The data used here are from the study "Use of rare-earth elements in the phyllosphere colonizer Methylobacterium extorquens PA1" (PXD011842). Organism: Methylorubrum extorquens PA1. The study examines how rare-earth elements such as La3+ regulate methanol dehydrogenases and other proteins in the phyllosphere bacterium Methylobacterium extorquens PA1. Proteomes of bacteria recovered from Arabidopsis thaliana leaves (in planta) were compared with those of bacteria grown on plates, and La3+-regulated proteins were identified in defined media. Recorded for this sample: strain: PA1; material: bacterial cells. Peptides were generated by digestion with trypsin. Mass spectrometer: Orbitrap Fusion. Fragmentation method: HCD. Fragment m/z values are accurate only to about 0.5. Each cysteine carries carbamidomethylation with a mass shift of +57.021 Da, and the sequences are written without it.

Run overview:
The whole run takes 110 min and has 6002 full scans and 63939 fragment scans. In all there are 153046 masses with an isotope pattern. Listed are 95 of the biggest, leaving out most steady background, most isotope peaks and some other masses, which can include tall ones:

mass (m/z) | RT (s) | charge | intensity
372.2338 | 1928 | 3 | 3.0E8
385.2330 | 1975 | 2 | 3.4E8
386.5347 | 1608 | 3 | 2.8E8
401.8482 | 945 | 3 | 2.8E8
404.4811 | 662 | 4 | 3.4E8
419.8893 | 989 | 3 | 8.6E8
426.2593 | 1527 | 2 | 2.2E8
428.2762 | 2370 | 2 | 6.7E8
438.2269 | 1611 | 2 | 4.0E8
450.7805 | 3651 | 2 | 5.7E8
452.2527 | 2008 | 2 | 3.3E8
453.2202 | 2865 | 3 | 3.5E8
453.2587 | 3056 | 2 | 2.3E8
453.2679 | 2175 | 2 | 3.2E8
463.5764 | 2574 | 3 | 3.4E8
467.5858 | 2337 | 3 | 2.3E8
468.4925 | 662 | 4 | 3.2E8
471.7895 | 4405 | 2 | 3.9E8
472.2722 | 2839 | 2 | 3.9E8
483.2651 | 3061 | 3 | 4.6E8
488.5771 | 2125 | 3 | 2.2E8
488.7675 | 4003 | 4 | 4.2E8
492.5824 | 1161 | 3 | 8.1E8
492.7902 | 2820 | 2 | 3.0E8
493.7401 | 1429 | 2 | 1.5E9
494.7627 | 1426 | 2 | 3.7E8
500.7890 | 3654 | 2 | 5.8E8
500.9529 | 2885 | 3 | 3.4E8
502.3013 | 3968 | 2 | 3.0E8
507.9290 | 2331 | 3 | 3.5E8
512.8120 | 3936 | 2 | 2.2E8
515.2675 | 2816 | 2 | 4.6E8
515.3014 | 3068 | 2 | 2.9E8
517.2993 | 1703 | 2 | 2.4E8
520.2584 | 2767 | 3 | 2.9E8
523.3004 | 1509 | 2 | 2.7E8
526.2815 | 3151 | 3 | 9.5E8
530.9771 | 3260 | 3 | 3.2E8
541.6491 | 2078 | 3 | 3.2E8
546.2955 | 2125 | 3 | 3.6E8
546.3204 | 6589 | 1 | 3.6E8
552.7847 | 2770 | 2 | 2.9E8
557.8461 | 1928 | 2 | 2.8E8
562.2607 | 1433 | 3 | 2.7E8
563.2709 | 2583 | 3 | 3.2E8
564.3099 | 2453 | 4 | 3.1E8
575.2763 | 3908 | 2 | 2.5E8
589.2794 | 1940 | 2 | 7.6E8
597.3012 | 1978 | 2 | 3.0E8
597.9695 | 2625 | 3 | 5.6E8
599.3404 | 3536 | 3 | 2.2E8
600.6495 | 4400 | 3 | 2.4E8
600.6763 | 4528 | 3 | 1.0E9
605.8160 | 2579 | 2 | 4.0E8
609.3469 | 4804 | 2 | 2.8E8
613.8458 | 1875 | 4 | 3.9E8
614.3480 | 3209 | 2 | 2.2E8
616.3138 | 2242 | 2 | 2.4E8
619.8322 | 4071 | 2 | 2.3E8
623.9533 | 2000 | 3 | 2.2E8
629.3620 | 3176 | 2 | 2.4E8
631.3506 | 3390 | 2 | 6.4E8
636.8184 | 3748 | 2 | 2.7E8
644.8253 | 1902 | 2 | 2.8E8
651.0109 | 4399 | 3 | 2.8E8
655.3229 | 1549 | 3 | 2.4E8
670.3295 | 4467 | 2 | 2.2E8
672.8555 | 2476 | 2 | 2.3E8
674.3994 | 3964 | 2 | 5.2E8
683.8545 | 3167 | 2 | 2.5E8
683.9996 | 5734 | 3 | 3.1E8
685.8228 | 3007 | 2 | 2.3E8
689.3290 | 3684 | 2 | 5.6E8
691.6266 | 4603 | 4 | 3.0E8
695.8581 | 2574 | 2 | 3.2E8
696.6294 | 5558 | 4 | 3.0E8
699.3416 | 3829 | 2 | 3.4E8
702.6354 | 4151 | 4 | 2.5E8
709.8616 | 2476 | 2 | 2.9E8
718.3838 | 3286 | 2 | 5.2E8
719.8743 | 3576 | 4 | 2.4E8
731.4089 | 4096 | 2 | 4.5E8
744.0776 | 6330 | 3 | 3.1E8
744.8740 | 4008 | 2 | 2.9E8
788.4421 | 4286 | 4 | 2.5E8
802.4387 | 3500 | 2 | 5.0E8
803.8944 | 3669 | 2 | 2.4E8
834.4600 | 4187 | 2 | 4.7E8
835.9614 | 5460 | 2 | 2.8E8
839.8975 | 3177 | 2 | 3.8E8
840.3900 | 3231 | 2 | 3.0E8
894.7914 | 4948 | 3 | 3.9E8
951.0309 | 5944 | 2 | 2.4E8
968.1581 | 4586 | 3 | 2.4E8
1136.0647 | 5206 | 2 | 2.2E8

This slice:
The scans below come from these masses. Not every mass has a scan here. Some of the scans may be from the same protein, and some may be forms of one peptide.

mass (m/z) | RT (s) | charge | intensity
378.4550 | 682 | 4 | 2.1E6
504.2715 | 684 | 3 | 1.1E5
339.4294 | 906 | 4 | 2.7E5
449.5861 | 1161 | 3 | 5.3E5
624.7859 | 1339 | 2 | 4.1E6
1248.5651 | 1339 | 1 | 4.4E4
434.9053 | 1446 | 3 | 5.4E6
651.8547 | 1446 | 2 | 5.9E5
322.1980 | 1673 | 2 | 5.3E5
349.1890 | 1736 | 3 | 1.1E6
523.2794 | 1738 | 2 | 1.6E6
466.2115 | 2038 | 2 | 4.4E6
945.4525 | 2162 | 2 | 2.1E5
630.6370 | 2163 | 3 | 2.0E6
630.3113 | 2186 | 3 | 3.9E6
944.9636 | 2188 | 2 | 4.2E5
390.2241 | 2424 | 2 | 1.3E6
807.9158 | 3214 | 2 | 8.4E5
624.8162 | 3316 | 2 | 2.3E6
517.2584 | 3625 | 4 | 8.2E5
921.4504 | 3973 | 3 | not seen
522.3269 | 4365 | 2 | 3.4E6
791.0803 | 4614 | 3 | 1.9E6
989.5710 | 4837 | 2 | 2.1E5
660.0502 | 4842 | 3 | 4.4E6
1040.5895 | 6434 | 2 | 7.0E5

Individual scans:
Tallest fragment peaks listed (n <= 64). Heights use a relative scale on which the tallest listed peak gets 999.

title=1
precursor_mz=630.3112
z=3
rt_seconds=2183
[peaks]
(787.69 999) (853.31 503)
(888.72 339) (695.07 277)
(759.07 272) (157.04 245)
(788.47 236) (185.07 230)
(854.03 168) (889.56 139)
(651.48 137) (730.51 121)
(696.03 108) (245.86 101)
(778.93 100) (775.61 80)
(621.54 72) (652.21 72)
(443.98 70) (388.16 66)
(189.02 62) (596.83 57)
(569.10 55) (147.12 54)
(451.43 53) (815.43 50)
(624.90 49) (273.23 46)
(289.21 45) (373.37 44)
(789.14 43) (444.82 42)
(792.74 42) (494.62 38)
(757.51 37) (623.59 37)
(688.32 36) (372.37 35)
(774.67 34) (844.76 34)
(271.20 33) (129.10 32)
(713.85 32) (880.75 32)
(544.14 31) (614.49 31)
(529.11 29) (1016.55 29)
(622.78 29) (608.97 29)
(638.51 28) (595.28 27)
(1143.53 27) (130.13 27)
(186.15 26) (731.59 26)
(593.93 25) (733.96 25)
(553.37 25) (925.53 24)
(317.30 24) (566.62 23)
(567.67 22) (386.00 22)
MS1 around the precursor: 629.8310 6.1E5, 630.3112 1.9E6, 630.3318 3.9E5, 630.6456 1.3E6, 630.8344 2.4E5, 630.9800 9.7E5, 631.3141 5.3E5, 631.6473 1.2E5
Ranking:
1. IAMGGASGGGDEAREINGVK, probability 99%
Protein: Alanine--tRNA ligase (alaS, A9W5Y4, Methylorubrum extorquens)
Peak assignments: 147.12 [y1], 157.04 [a2], 185.07 [b2], 245.86 [y2], 651.48 [y13++], 695.07 [y14++], 730.51 [y15++], 759.07 [b10 or y16++], 787.69 [y17++], 815.43 [y7], 853.31 [y18++], 888.72 [y19++]

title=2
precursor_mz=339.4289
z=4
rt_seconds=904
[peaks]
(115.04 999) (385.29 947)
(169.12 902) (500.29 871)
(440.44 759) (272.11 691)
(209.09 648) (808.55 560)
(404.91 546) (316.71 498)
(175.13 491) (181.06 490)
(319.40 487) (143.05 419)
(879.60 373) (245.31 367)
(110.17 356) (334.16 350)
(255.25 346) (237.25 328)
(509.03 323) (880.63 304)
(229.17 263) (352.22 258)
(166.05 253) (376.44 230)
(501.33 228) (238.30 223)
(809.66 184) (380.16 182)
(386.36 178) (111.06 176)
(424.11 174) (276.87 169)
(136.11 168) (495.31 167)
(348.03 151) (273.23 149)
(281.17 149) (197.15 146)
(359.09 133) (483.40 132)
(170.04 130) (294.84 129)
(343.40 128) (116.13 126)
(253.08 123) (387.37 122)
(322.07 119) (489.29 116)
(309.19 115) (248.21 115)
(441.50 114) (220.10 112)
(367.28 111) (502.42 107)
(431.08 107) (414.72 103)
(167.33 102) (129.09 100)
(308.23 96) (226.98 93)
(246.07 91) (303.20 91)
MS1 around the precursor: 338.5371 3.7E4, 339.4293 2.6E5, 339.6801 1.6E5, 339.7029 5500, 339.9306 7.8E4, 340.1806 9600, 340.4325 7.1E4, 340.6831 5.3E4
Ranking:
1. AAPVHAGGGHDLPR, probability 99%
Protein: Transcriptional regulator PpsR (ppsR, A0A1S1P639, Methylorubrum extorquens)
Peak assignments: 110.17 [Imm-H], 115.04 [a2], 143.05 [b2], 175.13 [y1], 272.11 [y2], 319.40 [y5++], 367.28 [y3-H2O or y7-H2O++], 376.44 [y7++], 385.29 [y3], 386.36 [y3 13C], 404.91 [y8++], 440.44 [y9++], 500.29 [y4], 501.33 [y4 13C], 509.03 [y10++], 808.55 [y8], 809.66 [y8 13C], 879.60 [y9]

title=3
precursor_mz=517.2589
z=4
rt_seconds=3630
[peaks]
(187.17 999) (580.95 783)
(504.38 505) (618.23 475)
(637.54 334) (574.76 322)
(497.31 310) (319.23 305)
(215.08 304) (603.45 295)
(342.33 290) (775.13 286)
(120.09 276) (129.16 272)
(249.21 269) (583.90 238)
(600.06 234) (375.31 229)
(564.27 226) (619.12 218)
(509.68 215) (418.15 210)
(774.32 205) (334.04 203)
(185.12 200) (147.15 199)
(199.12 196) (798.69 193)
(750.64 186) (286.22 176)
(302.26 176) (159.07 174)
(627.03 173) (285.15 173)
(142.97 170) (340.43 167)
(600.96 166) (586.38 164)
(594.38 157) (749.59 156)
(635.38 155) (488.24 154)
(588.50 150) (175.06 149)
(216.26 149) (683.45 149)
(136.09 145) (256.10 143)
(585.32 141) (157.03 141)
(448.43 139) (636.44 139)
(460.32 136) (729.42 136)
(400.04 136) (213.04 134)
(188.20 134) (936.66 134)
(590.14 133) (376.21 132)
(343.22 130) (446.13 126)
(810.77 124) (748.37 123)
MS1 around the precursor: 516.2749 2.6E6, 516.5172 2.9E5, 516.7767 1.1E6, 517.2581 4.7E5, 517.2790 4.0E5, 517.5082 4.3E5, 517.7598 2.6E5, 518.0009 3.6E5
Ranking:
1. TLLPDHDVYITDWHNAR, probability 98%
Protein: Polyhydroxyalkanoate depolymerase (phaZ, A0A1P8QQE2, Methylorubrum extorquens)
Peak assignments: 136.09 [Imm-Y], 159.07 [Imm-W], 175.06 [y1], 187.17 [a2], 215.08 [b2], 342.33 [y5++ or y3-H2O], 497.31 [y4], 588.50 [y9++], 618.23 [y15+++], 637.54 [y10++], 683.45 [y5 or b12-H2O++], 774.32 [b7-H2O]

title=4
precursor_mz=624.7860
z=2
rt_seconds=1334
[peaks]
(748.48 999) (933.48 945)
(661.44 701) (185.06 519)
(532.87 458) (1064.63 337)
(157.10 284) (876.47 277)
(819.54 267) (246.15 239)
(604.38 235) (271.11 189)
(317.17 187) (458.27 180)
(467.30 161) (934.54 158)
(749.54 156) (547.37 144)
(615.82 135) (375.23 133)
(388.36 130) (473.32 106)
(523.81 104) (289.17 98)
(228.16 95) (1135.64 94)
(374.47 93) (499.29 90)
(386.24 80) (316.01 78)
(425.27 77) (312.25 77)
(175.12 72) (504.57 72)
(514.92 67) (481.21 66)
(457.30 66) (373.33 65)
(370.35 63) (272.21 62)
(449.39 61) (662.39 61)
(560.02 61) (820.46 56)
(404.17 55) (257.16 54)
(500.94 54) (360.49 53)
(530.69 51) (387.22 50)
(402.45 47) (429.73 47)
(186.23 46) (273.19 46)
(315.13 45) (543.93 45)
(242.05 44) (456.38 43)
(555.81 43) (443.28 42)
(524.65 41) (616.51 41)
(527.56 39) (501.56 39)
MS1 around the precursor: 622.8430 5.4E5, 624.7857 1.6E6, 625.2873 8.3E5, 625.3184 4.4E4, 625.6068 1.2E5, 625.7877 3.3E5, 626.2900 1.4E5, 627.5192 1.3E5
Compared with scan 1, the neutral mass is about 640.35 Da lighter. Shared peaks include that scan's b2. Moved by the same mass, divided by the ion's charge: scan 1's y7 to 175.12 (y1 here), y17++ to 467.30 (y11++ here), y18++ to 532.87 (y12++ here).
Ranking:
1. IAMGGASGGGDEAR, probability 99%
Protein: Alanine--tRNA ligase (alaS, A9W5Y4, Methylorubrum extorquens)
Peak assignments: 157.10 [a2 or y1-H2O], 175.12 [y1], 185.06 [b2], 228.16 [y2-H2O], 246.15 [y2], 373.33 [b4], 375.23 [y3], 402.45 [a5], 458.27 [y11-H2O++], 467.30 [y11++], 473.32 [a6 or y4-NH3], 523.81 [y12-H2O++], 532.87 [y12++], 547.37 [y5], 604.38 [y6], 615.82 [parent-H2O++], 661.44 [y7], 662.39 [y7 13C], 748.48 [y8], 749.54 [y8 13C], 819.54 [y9], 820.46 [y9 13C], 876.47 [y10], 933.48 [y11], 934.54 [y11 13C], 1064.63 [y12], 1135.64 [y13]

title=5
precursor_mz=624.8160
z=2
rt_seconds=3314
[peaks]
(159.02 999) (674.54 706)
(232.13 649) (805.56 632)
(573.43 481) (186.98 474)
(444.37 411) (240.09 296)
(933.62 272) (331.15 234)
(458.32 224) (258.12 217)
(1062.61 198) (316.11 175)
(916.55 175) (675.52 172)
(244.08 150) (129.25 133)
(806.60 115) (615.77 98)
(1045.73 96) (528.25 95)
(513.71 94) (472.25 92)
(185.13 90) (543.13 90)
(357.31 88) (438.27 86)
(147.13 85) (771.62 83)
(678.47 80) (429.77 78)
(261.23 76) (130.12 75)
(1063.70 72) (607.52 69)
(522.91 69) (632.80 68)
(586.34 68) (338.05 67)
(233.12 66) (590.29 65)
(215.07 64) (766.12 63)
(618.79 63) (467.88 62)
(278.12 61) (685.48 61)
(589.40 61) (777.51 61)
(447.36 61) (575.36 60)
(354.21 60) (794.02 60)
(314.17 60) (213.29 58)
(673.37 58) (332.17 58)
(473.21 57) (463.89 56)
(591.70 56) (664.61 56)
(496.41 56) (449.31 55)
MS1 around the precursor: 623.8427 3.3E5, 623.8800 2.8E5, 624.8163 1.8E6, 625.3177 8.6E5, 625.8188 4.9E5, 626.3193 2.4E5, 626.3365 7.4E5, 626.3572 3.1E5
Ranking:
1. SVEQMTELVGR, probability 99%
Protein: Transcriptional regulator PpsR (ppsR, A0A1S1P639, Methylorubrum extorquens)
Peak assignments: 159.02 [a2], 186.98 [b2], 232.13 [y2], 316.11 [b3], 331.15 [y3], 444.37 [y4 or b4], 458.32 [y8-H2O++], 573.43 [y5], 575.36 [b5], 615.77 [parent-H2O++], 674.54 [y6], 675.52 [y6 13C], 777.51 [a7], 805.56 [y7], 806.60 [y7 13C], 916.55 [y8-NH3], 933.62 [y8], 1062.61 [y9], 1063.70 [y9 13C]

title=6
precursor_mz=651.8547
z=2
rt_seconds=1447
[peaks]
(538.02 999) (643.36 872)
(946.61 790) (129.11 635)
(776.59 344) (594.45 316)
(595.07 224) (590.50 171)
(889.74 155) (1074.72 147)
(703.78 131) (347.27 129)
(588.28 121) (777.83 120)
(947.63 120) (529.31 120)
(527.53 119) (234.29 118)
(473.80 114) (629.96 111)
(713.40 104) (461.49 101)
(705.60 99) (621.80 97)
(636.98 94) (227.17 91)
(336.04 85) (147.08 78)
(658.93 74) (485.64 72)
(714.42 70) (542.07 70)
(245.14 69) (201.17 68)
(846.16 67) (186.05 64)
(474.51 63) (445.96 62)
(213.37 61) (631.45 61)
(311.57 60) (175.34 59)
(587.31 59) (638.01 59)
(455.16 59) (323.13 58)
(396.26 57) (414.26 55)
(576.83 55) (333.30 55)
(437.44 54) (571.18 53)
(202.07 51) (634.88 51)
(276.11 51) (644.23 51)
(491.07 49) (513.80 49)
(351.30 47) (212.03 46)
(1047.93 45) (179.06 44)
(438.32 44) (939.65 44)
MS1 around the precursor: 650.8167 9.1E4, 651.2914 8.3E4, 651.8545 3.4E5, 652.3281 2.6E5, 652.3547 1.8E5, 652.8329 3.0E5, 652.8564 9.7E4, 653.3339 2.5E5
Ranking:
1. DLKGLADEGKTR, probability 99%
Protein: Alanine--tRNA ligase (alaS, A9W5Y4, Methylorubrum extorquens)
Peak assignments: 175.34 [y1], 461.49 [y4], 473.80 [y9++], 527.53 [b5], 538.02 [y10++], 590.50 [y5], 594.45 [y11++], 705.60 [y6], 776.59 [y7], 889.74 [y8], 946.61 [y9], 947.63 [y9 13C], 1074.72 [y10]

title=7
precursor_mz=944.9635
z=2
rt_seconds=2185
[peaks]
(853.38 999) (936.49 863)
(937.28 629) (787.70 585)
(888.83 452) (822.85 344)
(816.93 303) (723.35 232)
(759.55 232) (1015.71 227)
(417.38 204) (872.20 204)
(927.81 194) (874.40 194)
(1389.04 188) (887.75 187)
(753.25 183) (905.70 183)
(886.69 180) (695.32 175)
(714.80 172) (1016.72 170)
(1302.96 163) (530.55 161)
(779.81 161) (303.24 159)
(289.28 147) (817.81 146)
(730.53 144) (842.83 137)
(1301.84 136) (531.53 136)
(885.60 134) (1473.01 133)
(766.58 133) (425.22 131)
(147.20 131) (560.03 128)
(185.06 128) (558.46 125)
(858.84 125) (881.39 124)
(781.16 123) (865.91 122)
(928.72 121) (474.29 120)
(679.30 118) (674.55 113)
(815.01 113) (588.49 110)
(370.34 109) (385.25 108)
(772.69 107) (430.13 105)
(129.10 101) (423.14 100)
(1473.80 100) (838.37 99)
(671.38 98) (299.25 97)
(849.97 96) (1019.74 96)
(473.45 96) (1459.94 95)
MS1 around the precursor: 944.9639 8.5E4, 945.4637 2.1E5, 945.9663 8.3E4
The same neutral mass as scan 1, in a different charge state and at about the same time. Shared peaks include that scan's y1, y15++, y17++, y18++ and y19++.
Ranking:
1. IAMGGASGGGDEAREINGVK, probability 99%
Protein: Alanine--tRNA ligase (alaS, A9W5Y4, Methylorubrum extorquens)
Peak assignments: 147.20 [y1], 303.24 [y3], 417.38 [y4], 473.45 [a6], 530.55 [y5], 588.49 [b7], 674.55 [a9], 730.53 [y15++], 759.55 [b10], 787.70 [y17++], 822.85 [b18++], 853.38 [y18++], 872.20 [b19++], 874.40 [b11], 886.69 [y8], 888.83 [y19++], 1015.71 [y9], 1016.72 [y9 13C], 1301.84 [y13], 1459.94 [y15]

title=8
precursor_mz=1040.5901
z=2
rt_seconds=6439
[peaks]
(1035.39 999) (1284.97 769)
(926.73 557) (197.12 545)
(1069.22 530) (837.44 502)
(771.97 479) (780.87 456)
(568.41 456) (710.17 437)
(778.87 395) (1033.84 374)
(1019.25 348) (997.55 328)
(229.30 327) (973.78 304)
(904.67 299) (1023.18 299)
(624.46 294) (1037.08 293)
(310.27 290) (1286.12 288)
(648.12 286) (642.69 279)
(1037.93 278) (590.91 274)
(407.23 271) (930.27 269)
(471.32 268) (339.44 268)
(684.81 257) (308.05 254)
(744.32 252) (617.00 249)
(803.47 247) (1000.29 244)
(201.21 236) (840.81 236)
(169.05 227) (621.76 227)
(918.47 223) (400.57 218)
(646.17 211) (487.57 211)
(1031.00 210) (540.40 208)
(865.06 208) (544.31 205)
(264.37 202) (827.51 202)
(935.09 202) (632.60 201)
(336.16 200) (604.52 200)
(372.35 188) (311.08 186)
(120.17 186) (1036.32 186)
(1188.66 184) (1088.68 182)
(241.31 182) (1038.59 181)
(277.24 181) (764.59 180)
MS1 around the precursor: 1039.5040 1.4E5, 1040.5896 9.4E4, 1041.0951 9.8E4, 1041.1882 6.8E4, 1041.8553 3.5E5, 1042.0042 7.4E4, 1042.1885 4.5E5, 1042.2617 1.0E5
Ranking:
1. EVPVIEEPVLATPFGTLLR, probability 40%
Protein: Polyhydroxyalkanoate depolymerase (phaZ, A0A1P8QQE2, Methylorubrum extorquens), if the peptide is right
Peak assignments: 120.17 [Imm-F], 201.21 [a2], 229.30 [b2], 407.23 [b4-H2O], 771.97 [y14++], 803.47 [y7], 904.67 [y8], 926.73 [y17++], 1088.68 [y10], 1284.97 [y12], 1286.12 [y12 13C]

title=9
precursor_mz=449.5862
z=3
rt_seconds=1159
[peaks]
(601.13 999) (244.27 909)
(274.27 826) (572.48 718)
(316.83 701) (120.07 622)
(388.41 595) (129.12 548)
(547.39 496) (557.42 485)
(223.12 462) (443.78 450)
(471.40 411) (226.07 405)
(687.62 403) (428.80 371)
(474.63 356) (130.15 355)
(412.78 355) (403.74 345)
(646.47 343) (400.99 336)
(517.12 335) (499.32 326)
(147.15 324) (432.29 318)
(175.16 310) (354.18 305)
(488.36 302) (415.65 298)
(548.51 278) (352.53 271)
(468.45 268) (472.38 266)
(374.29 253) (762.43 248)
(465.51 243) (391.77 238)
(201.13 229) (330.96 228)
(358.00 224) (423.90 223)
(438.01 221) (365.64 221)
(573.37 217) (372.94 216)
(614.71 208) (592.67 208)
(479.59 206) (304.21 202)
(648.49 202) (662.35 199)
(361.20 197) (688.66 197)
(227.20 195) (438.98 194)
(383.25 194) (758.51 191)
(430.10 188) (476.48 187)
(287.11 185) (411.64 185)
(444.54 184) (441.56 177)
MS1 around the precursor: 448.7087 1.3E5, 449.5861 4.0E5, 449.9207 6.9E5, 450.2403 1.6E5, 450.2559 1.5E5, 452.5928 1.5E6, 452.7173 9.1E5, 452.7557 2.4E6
Ranking:
1. FRKDIDTVQPK, probability 99%
Protein: Polyhydroxyalkanoate depolymerase (phaZ, A0A1P8QQE2, Methylorubrum extorquens)
Peak assignments: 120.07 [Imm-F], 147.15 [y1], 244.27 [y2], 274.27 [b4++], 304.21 [b2], 330.96 [b5++], 388.41 [b6++], 432.29 [b3], 443.78 [parent-H2O+++], 471.40 [y4], 488.36 [b8++], 547.39 [b4], 572.48 [y5], 573.37 [y5 13C], 601.13 [b10++]

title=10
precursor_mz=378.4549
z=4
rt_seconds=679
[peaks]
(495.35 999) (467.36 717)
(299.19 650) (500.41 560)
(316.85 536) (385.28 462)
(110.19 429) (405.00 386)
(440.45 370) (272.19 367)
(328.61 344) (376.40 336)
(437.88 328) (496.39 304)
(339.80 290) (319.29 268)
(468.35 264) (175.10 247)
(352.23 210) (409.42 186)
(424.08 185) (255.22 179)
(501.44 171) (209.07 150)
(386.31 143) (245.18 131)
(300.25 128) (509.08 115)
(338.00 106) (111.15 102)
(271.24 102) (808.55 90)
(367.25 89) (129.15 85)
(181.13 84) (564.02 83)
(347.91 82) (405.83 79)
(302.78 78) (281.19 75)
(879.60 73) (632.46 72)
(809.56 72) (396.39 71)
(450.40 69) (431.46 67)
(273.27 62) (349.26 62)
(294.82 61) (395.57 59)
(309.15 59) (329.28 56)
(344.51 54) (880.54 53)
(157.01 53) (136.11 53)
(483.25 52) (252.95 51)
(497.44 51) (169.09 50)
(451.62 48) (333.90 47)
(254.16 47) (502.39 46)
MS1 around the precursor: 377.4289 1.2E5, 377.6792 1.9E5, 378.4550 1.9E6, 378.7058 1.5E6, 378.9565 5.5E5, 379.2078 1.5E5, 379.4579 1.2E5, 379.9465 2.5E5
Relative to scan 2, the neutral mass is about 156.10 Da heavier. Shared peaks include scan 2's y3, y4, y5++, y7++, y8, y9, y9++ and y10++. Shifted by that mass: that scan's b2 to 299.19 (b3 here).
Ranking:
1. RAAPVHAGGGHDLPR, probability 99%
Protein: Transcriptional regulator PpsR (ppsR, A0A1S1P639, Methylorubrum extorquens)
Peak assignments: 110.19 [Imm-H], 129.15 [a1], 175.10 [y1], 255.22 [y2-NH3], 271.24 [a3], 272.19 [y2], 281.19 [b3-H2O], 299.19 [b3], 316.85 [b6++], 319.29 [y5++], 338.00 [b11+++], 339.80 [y10+++], 347.91 [y6++], 352.23 [b7++], 367.25 [y3-H2O or y7-H2O++], 376.40 [y7++], 385.28 [y3], 386.31 [y3 13C], 405.00 [y8++ or y12+++], 409.42 [b9++], 437.88 [b10++], 440.45 [y9++], 467.36 [a5], 483.25 [y4-NH3], 495.35 [b5], 496.39 [b5 13C], 500.41 [y4], 501.44 [y4 13C], 509.08 [y10++], 564.02 [b12++], 632.46 [b6], 808.55 [y8], 879.60 [y9], 880.54 [y9 13C]

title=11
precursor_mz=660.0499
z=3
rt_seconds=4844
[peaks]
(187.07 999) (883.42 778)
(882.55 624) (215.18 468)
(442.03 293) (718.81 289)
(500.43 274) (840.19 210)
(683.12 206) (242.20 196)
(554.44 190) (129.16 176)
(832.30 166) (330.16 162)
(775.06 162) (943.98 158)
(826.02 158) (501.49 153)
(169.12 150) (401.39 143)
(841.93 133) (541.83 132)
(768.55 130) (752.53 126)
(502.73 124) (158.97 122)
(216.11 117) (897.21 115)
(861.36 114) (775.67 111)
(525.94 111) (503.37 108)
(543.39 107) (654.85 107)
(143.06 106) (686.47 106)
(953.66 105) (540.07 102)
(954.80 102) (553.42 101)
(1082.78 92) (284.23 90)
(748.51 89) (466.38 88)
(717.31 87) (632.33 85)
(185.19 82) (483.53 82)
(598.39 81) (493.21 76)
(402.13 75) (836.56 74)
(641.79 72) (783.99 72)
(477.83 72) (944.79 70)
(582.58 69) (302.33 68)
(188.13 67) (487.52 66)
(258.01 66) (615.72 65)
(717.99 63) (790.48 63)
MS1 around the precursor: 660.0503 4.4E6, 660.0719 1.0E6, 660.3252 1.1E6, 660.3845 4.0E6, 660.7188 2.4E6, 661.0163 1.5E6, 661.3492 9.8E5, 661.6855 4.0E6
Ranking:
1. TLSQLAGLLKAPVADVPER, probability 99%
Protein: Alanine--tRNA ligase (alaS, A9W5Y4, Methylorubrum extorquens)
Peak assignments: 187.07 [a2], 215.18 [b2], 284.23 [b3-H2O], 302.33 [b3], 401.39 [y3], 442.03 [y8++], 500.43 [y4], 540.07 [b11-H2O++], 543.39 [b5], 686.47 [y6], 718.81 [y14++], 768.55 [y7-NH3], 775.06 [y15++], 882.55 [y8], 953.66 [y9]

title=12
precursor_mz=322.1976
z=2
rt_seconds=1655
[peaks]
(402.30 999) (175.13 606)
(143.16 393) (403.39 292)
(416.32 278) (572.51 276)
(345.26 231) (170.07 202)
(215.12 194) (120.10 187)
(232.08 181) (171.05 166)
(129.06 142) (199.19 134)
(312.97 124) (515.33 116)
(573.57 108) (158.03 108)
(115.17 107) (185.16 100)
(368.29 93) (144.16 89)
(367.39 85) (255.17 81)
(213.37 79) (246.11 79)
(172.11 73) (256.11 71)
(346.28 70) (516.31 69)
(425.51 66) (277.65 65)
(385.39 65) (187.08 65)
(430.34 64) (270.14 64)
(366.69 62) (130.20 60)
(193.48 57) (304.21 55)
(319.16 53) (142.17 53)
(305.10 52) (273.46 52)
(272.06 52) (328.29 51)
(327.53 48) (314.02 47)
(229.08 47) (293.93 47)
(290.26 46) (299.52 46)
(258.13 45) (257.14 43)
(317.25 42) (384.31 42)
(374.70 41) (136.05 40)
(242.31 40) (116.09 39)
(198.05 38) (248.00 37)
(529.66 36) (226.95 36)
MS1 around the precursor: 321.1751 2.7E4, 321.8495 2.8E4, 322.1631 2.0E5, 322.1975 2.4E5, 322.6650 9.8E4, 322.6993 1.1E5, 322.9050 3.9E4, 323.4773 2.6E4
Ranking:
1. AGLGLGR, probability 60%
2. AGLGGLR, probability 30%
Different peptides fit this precursor.
Protein: GNAT family N-acetyltransferase (KEC54_11695, A0AAX3WPJ0, Methylorubrum extorquens), if the peptide is right
Peak assignments, assuming the first: 129.06 [b2], 175.13 [y1], 215.12 [y2-NH3], 232.08 [y2], 345.26 [y3], 402.30 [y4], 403.39 [y4 13C], 515.33 [y5]

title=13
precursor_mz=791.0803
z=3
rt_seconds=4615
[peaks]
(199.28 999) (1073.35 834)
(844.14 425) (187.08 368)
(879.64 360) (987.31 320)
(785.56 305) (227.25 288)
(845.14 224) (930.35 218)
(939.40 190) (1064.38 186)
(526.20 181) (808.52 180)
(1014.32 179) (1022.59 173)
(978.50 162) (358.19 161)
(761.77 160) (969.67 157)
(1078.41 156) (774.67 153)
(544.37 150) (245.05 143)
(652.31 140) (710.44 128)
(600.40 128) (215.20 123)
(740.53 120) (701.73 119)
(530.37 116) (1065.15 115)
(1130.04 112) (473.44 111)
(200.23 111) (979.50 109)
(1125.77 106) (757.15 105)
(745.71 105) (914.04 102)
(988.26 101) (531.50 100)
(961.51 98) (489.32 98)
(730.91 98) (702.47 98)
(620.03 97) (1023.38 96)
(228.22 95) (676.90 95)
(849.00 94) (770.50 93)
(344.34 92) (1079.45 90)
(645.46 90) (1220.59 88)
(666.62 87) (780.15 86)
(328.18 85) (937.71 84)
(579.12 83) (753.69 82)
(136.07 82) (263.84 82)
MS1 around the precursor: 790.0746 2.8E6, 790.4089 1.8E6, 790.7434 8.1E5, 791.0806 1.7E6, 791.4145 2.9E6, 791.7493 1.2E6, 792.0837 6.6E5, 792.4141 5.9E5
Ranking:
1. ILTANTAFLDLTQHATEEQVR, probability 99%
Protein: Transcriptional regulator PpsR (ppsR, A0A1S1P639, Methylorubrum extorquens)
Peak assignments: 199.28 [a2], 227.25 [b2], 328.18 [b3], 753.69 [y20+++], 770.50 [y13++ or b14++], 785.56 [parent-H2O+++], 844.14 [y14++], 879.64 [y15++], 930.35 [y16++], 969.67 [y8], 987.31 [y17++], 1022.59 [y18++], 1073.35 [y19++], 1130.04 [y20++]

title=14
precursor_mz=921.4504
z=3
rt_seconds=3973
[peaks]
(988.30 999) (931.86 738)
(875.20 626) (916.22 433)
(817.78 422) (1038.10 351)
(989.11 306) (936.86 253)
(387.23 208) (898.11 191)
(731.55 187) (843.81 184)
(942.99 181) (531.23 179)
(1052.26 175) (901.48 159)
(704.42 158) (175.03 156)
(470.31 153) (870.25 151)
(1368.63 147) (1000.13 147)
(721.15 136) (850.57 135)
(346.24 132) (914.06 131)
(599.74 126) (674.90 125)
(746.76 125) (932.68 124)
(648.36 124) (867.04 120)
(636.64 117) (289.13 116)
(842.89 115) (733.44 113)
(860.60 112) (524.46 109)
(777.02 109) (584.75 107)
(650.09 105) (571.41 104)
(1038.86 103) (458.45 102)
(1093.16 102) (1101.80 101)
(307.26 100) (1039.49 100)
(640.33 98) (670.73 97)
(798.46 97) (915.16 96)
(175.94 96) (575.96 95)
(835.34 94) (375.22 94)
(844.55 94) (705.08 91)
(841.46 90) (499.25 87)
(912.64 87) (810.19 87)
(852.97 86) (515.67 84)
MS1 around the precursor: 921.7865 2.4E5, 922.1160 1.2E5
Ranking: no confident match

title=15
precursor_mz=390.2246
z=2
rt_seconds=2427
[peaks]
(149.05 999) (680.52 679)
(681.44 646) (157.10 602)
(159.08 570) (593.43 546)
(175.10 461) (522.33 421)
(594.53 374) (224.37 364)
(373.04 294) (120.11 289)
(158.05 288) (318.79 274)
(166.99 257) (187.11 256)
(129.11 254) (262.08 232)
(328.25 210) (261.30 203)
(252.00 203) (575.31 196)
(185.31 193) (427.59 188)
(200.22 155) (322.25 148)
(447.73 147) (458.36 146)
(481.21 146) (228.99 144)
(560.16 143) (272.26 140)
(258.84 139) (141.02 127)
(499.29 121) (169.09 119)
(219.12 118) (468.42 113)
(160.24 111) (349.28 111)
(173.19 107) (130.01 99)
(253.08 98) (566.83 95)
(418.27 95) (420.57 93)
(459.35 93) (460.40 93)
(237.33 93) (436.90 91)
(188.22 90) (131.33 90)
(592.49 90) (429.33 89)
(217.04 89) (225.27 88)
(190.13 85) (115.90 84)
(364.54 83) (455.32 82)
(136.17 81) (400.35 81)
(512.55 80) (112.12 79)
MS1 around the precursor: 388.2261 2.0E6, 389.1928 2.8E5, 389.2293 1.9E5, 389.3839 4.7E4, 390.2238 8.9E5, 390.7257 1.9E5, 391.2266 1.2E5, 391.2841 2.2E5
Ranking:
1. VSASLFR, probability 80%
Protein: Transcriptional regulator PpsR (ppsR, A0A1S1P639, Methylorubrum extorquens), if the peptide is right
Peak assignments: 120.11 [Imm-F], 157.10 [y1-H2O], 159.08 [a2], 169.09 [b2-H2O], 175.10 [y1], 187.11 [b2], 322.25 [y2], 418.27 [y3-NH3], 458.36 [b5], 522.33 [y4], 575.31 [y5-H2O], 593.43 [y5], 680.52 [y6]

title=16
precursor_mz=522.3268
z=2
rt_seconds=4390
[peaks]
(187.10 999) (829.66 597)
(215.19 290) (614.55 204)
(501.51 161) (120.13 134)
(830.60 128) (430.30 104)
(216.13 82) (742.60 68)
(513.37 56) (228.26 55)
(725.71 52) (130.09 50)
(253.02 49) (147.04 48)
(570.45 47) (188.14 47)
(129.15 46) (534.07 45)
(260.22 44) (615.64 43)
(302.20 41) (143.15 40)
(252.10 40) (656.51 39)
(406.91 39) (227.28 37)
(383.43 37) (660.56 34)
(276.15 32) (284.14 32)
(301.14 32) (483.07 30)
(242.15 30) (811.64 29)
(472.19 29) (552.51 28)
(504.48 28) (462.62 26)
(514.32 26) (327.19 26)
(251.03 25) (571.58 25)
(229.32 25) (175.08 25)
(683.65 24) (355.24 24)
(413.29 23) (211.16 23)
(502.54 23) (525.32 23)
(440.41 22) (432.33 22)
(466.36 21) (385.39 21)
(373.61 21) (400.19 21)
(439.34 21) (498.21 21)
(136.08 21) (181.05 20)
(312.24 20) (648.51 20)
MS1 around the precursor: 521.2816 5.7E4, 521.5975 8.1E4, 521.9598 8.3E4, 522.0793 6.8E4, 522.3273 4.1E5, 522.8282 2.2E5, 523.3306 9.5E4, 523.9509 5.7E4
Ranking:
1. TLSQLAGLLK, probability 99%
Protein: Alanine--tRNA ligase (alaS, A9W5Y4, Methylorubrum extorquens)
Peak assignments: 129.15 [y1-H2O], 147.04 [y1], 187.10 [a2], 215.19 [b2], 260.22 [y2], 284.14 [b3-H2O], 302.20 [b3], 430.30 [b4 or y4], 501.51 [y5], 502.54 [y5 13C], 525.32 [b5-H2O], 614.55 [y6 or b6], 742.60 [y7], 811.64 [y8-H2O], 829.66 [y8], 830.60 [y8 13C]

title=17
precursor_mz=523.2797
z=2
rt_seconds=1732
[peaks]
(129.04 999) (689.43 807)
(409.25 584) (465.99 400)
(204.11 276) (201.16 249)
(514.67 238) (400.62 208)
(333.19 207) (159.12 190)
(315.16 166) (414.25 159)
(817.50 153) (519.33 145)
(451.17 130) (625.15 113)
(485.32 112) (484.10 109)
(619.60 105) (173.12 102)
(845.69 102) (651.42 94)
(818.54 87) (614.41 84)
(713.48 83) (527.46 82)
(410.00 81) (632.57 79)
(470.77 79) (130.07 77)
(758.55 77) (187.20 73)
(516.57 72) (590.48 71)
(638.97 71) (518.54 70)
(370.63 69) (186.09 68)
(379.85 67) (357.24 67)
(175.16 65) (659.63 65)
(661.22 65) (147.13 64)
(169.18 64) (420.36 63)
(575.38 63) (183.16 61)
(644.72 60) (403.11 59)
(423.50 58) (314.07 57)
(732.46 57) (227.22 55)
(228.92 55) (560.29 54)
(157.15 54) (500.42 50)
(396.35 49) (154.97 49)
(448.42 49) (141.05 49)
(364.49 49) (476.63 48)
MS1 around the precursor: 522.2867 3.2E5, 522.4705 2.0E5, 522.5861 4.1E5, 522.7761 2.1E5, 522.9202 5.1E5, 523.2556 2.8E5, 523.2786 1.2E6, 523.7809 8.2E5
Compared with scan 6, this peptide measures about 257.15 Da lighter. The peaks in common include scan 6's b5. Moved by the same mass: scan 6's y4 to 204.11 (y2 here), y5 to 333.19 (y3 here), y7 to 519.33 (y5 here), y9 to 689.43 (y7 here), y10 to 817.50 (y8 here).
Ranking:
1. DLKGLADEGK, probability 99%
Protein: Alanine--tRNA ligase (alaS, A9W5Y4, Methylorubrum extorquens)
Peak assignments: 129.04 [y1-H2O], 147.13 [y1], 186.09 [y2-H2O], 187.20 [y2-NH3], 201.16 [a2], 204.11 [y2], 315.16 [y3-H2O], 333.19 [y3], 357.24 [b3], 396.35 [b4-H2O], 409.25 [y8++], 414.25 [b4], 465.99 [y9++], 519.33 [y5], 527.46 [b5], 614.41 [y6-H2O], 689.43 [y7], 713.48 [b7], 817.50 [y8], 818.54 [y8 13C]

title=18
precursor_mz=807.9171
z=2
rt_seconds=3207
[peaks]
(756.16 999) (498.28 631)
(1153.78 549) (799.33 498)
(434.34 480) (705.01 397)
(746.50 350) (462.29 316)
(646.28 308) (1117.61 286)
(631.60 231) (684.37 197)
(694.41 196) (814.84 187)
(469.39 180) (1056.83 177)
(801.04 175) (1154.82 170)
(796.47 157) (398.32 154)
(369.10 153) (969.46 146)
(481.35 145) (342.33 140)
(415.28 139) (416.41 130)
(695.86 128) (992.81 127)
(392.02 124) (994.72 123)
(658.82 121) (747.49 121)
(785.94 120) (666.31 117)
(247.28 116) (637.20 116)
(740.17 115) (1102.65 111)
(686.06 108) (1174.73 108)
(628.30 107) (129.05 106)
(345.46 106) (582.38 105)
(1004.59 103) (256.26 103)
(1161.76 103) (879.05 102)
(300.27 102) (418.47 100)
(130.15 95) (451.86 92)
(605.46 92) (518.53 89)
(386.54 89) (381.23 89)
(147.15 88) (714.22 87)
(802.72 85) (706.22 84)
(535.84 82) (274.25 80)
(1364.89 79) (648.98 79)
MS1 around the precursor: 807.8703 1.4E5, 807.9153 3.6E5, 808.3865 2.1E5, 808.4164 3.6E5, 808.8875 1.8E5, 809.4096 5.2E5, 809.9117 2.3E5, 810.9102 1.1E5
Ranking:
1. [-17.0265]-QVNHPSPTGTDLPIR, probability 90%
Protein: Transcriptional regulator PpsR (ppsR, A0A1S1P639, Methylorubrum extorquens)
Peak assignments: 386.54 [y7++], 434.34 [a4], 462.29 [b4], 481.35 [y4-NH3], 498.28 [y4], 628.30 [b6-H2O], 646.28 [b6], 799.33 [parent-H2O++], 969.46 [y9], 1056.83 [y10], 1117.61 [b11], 1153.78 [y11], 1154.82 [y11 13C]

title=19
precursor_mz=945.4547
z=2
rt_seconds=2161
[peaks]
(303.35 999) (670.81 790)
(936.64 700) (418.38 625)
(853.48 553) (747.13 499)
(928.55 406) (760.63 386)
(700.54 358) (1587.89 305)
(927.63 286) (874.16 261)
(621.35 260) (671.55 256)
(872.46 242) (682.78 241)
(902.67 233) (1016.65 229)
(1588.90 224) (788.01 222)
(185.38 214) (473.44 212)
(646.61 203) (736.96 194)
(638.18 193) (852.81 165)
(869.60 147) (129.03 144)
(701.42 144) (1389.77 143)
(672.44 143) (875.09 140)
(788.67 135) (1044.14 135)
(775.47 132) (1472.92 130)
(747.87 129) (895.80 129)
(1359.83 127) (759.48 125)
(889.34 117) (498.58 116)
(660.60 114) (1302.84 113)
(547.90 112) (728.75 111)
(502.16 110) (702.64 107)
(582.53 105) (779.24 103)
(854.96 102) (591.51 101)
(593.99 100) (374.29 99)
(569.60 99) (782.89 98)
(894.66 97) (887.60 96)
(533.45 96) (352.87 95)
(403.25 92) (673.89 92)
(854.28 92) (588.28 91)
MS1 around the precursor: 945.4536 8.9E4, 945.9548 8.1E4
Compared with scan 7, this peptide measures about 0.98 Da heavier. Recurring here: that scan's b7, b10, y3, y17++ and y18++.
Ranking:
1. IAMGGASGGGDEAREIN[+0.9840]GVK, probability 99%
Protein: Alanine--tRNA ligase (alaS, A9W5Y4, Methylorubrum extorquens)
Peak assignments: 185.38 [b2], 303.35 [y3], 418.38 [y4], 473.44 [a6], 588.28 [b7], 660.60 [y6], 736.96 [b16++], 759.48 [b10], 788.01 [y17++], 853.48 [y18++], 869.60 [y8-H2O], 887.60 [y8], 936.64 [parent-H2O++], 1016.65 [y9], 1302.84 [y13], 1359.83 [b15], 1389.77 [y14], 1472.92 [b16], 1587.89 [b17], 1588.90 [b17 13C]

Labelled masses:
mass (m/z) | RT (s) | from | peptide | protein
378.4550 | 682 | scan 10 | RAAPVHAGGGHDLPR | ppsR
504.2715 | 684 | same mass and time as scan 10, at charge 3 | RAAPVHAGGGHDLPR | ppsR
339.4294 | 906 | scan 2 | AAPVHAGGGHDLPR | ppsR
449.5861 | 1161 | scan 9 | FRKDIDTVQPK | phaZ
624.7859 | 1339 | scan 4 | IAMGGASGGGDEAR | alaS
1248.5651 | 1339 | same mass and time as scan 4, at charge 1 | IAMGGASGGGDEAR | alaS
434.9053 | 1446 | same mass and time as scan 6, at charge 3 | DLKGLADEGKTR | alaS
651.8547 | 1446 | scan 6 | DLKGLADEGKTR | alaS
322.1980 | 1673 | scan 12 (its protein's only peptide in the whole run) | AGLGLGR (uncertain) | GNAT family N-acetyltransferase (A0AAX3WPJ0), if the peptide is right (rests on one peptide)
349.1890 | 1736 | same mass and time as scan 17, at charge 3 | DLKGLADEGK | alaS
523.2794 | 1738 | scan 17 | DLKGLADEGK | alaS
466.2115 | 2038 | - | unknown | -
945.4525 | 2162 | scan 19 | IAMGGASGGGDEAREIN[+0.9840]GVK | alaS
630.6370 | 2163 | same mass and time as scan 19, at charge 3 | IAMGGASGGGDEAREIN[+0.9840]GVK | alaS
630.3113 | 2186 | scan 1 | IAMGGASGGGDEAREINGVK | alaS
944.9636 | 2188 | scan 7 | IAMGGASGGGDEAREINGVK | alaS
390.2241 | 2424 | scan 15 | VSASLFR (uncertain) | ppsR, if the peptide is right
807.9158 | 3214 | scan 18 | [-17.0265]-QVNHPSPTGTDLPIR | ppsR
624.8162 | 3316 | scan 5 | SVEQMTELVGR | ppsR
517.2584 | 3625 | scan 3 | TLLPDHDVYITDWHNAR | phaZ
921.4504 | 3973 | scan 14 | unknown | -
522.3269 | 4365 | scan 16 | TLSQLAGLLK | alaS
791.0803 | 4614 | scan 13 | ILTANTAFLDLTQHATEEQVR | ppsR
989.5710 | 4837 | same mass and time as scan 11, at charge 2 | TLSQLAGLLKAPVADVPER | alaS
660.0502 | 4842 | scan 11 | TLSQLAGLLKAPVADVPER | alaS
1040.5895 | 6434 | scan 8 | EVPVIEEPVLATPFGTLLR (only a guess) | phaZ, if the peptide is right

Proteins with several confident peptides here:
- Scans 1, 4, 6, 7, 11, 16, 17 and 19: 6 peptides of Alanine--tRNA ligase (alaS, A9W5Y4, Methylorubrum extorquens). These scans cover residues 728-746, 768-787 and 800-811 of its 891 residues.
- Scans 2, 5, 10, 13 and 18: 5 peptides of Transcriptional regulator PpsR (ppsR, A0A1S1P639, Methylorubrum extorquens). These scans cover residues 103-117, 306-326 and 396-421 of its 486 residues. Scan 15 may belong here too.
- Scans 3 and 9: 2 peptides of Polyhydroxyalkanoate depolymerase (phaZ, A0A1P8QQE2, Methylorubrum extorquens). These scans cover residues 91-101 and 122-138 of its 404 residues. Scan 8 may belong here too.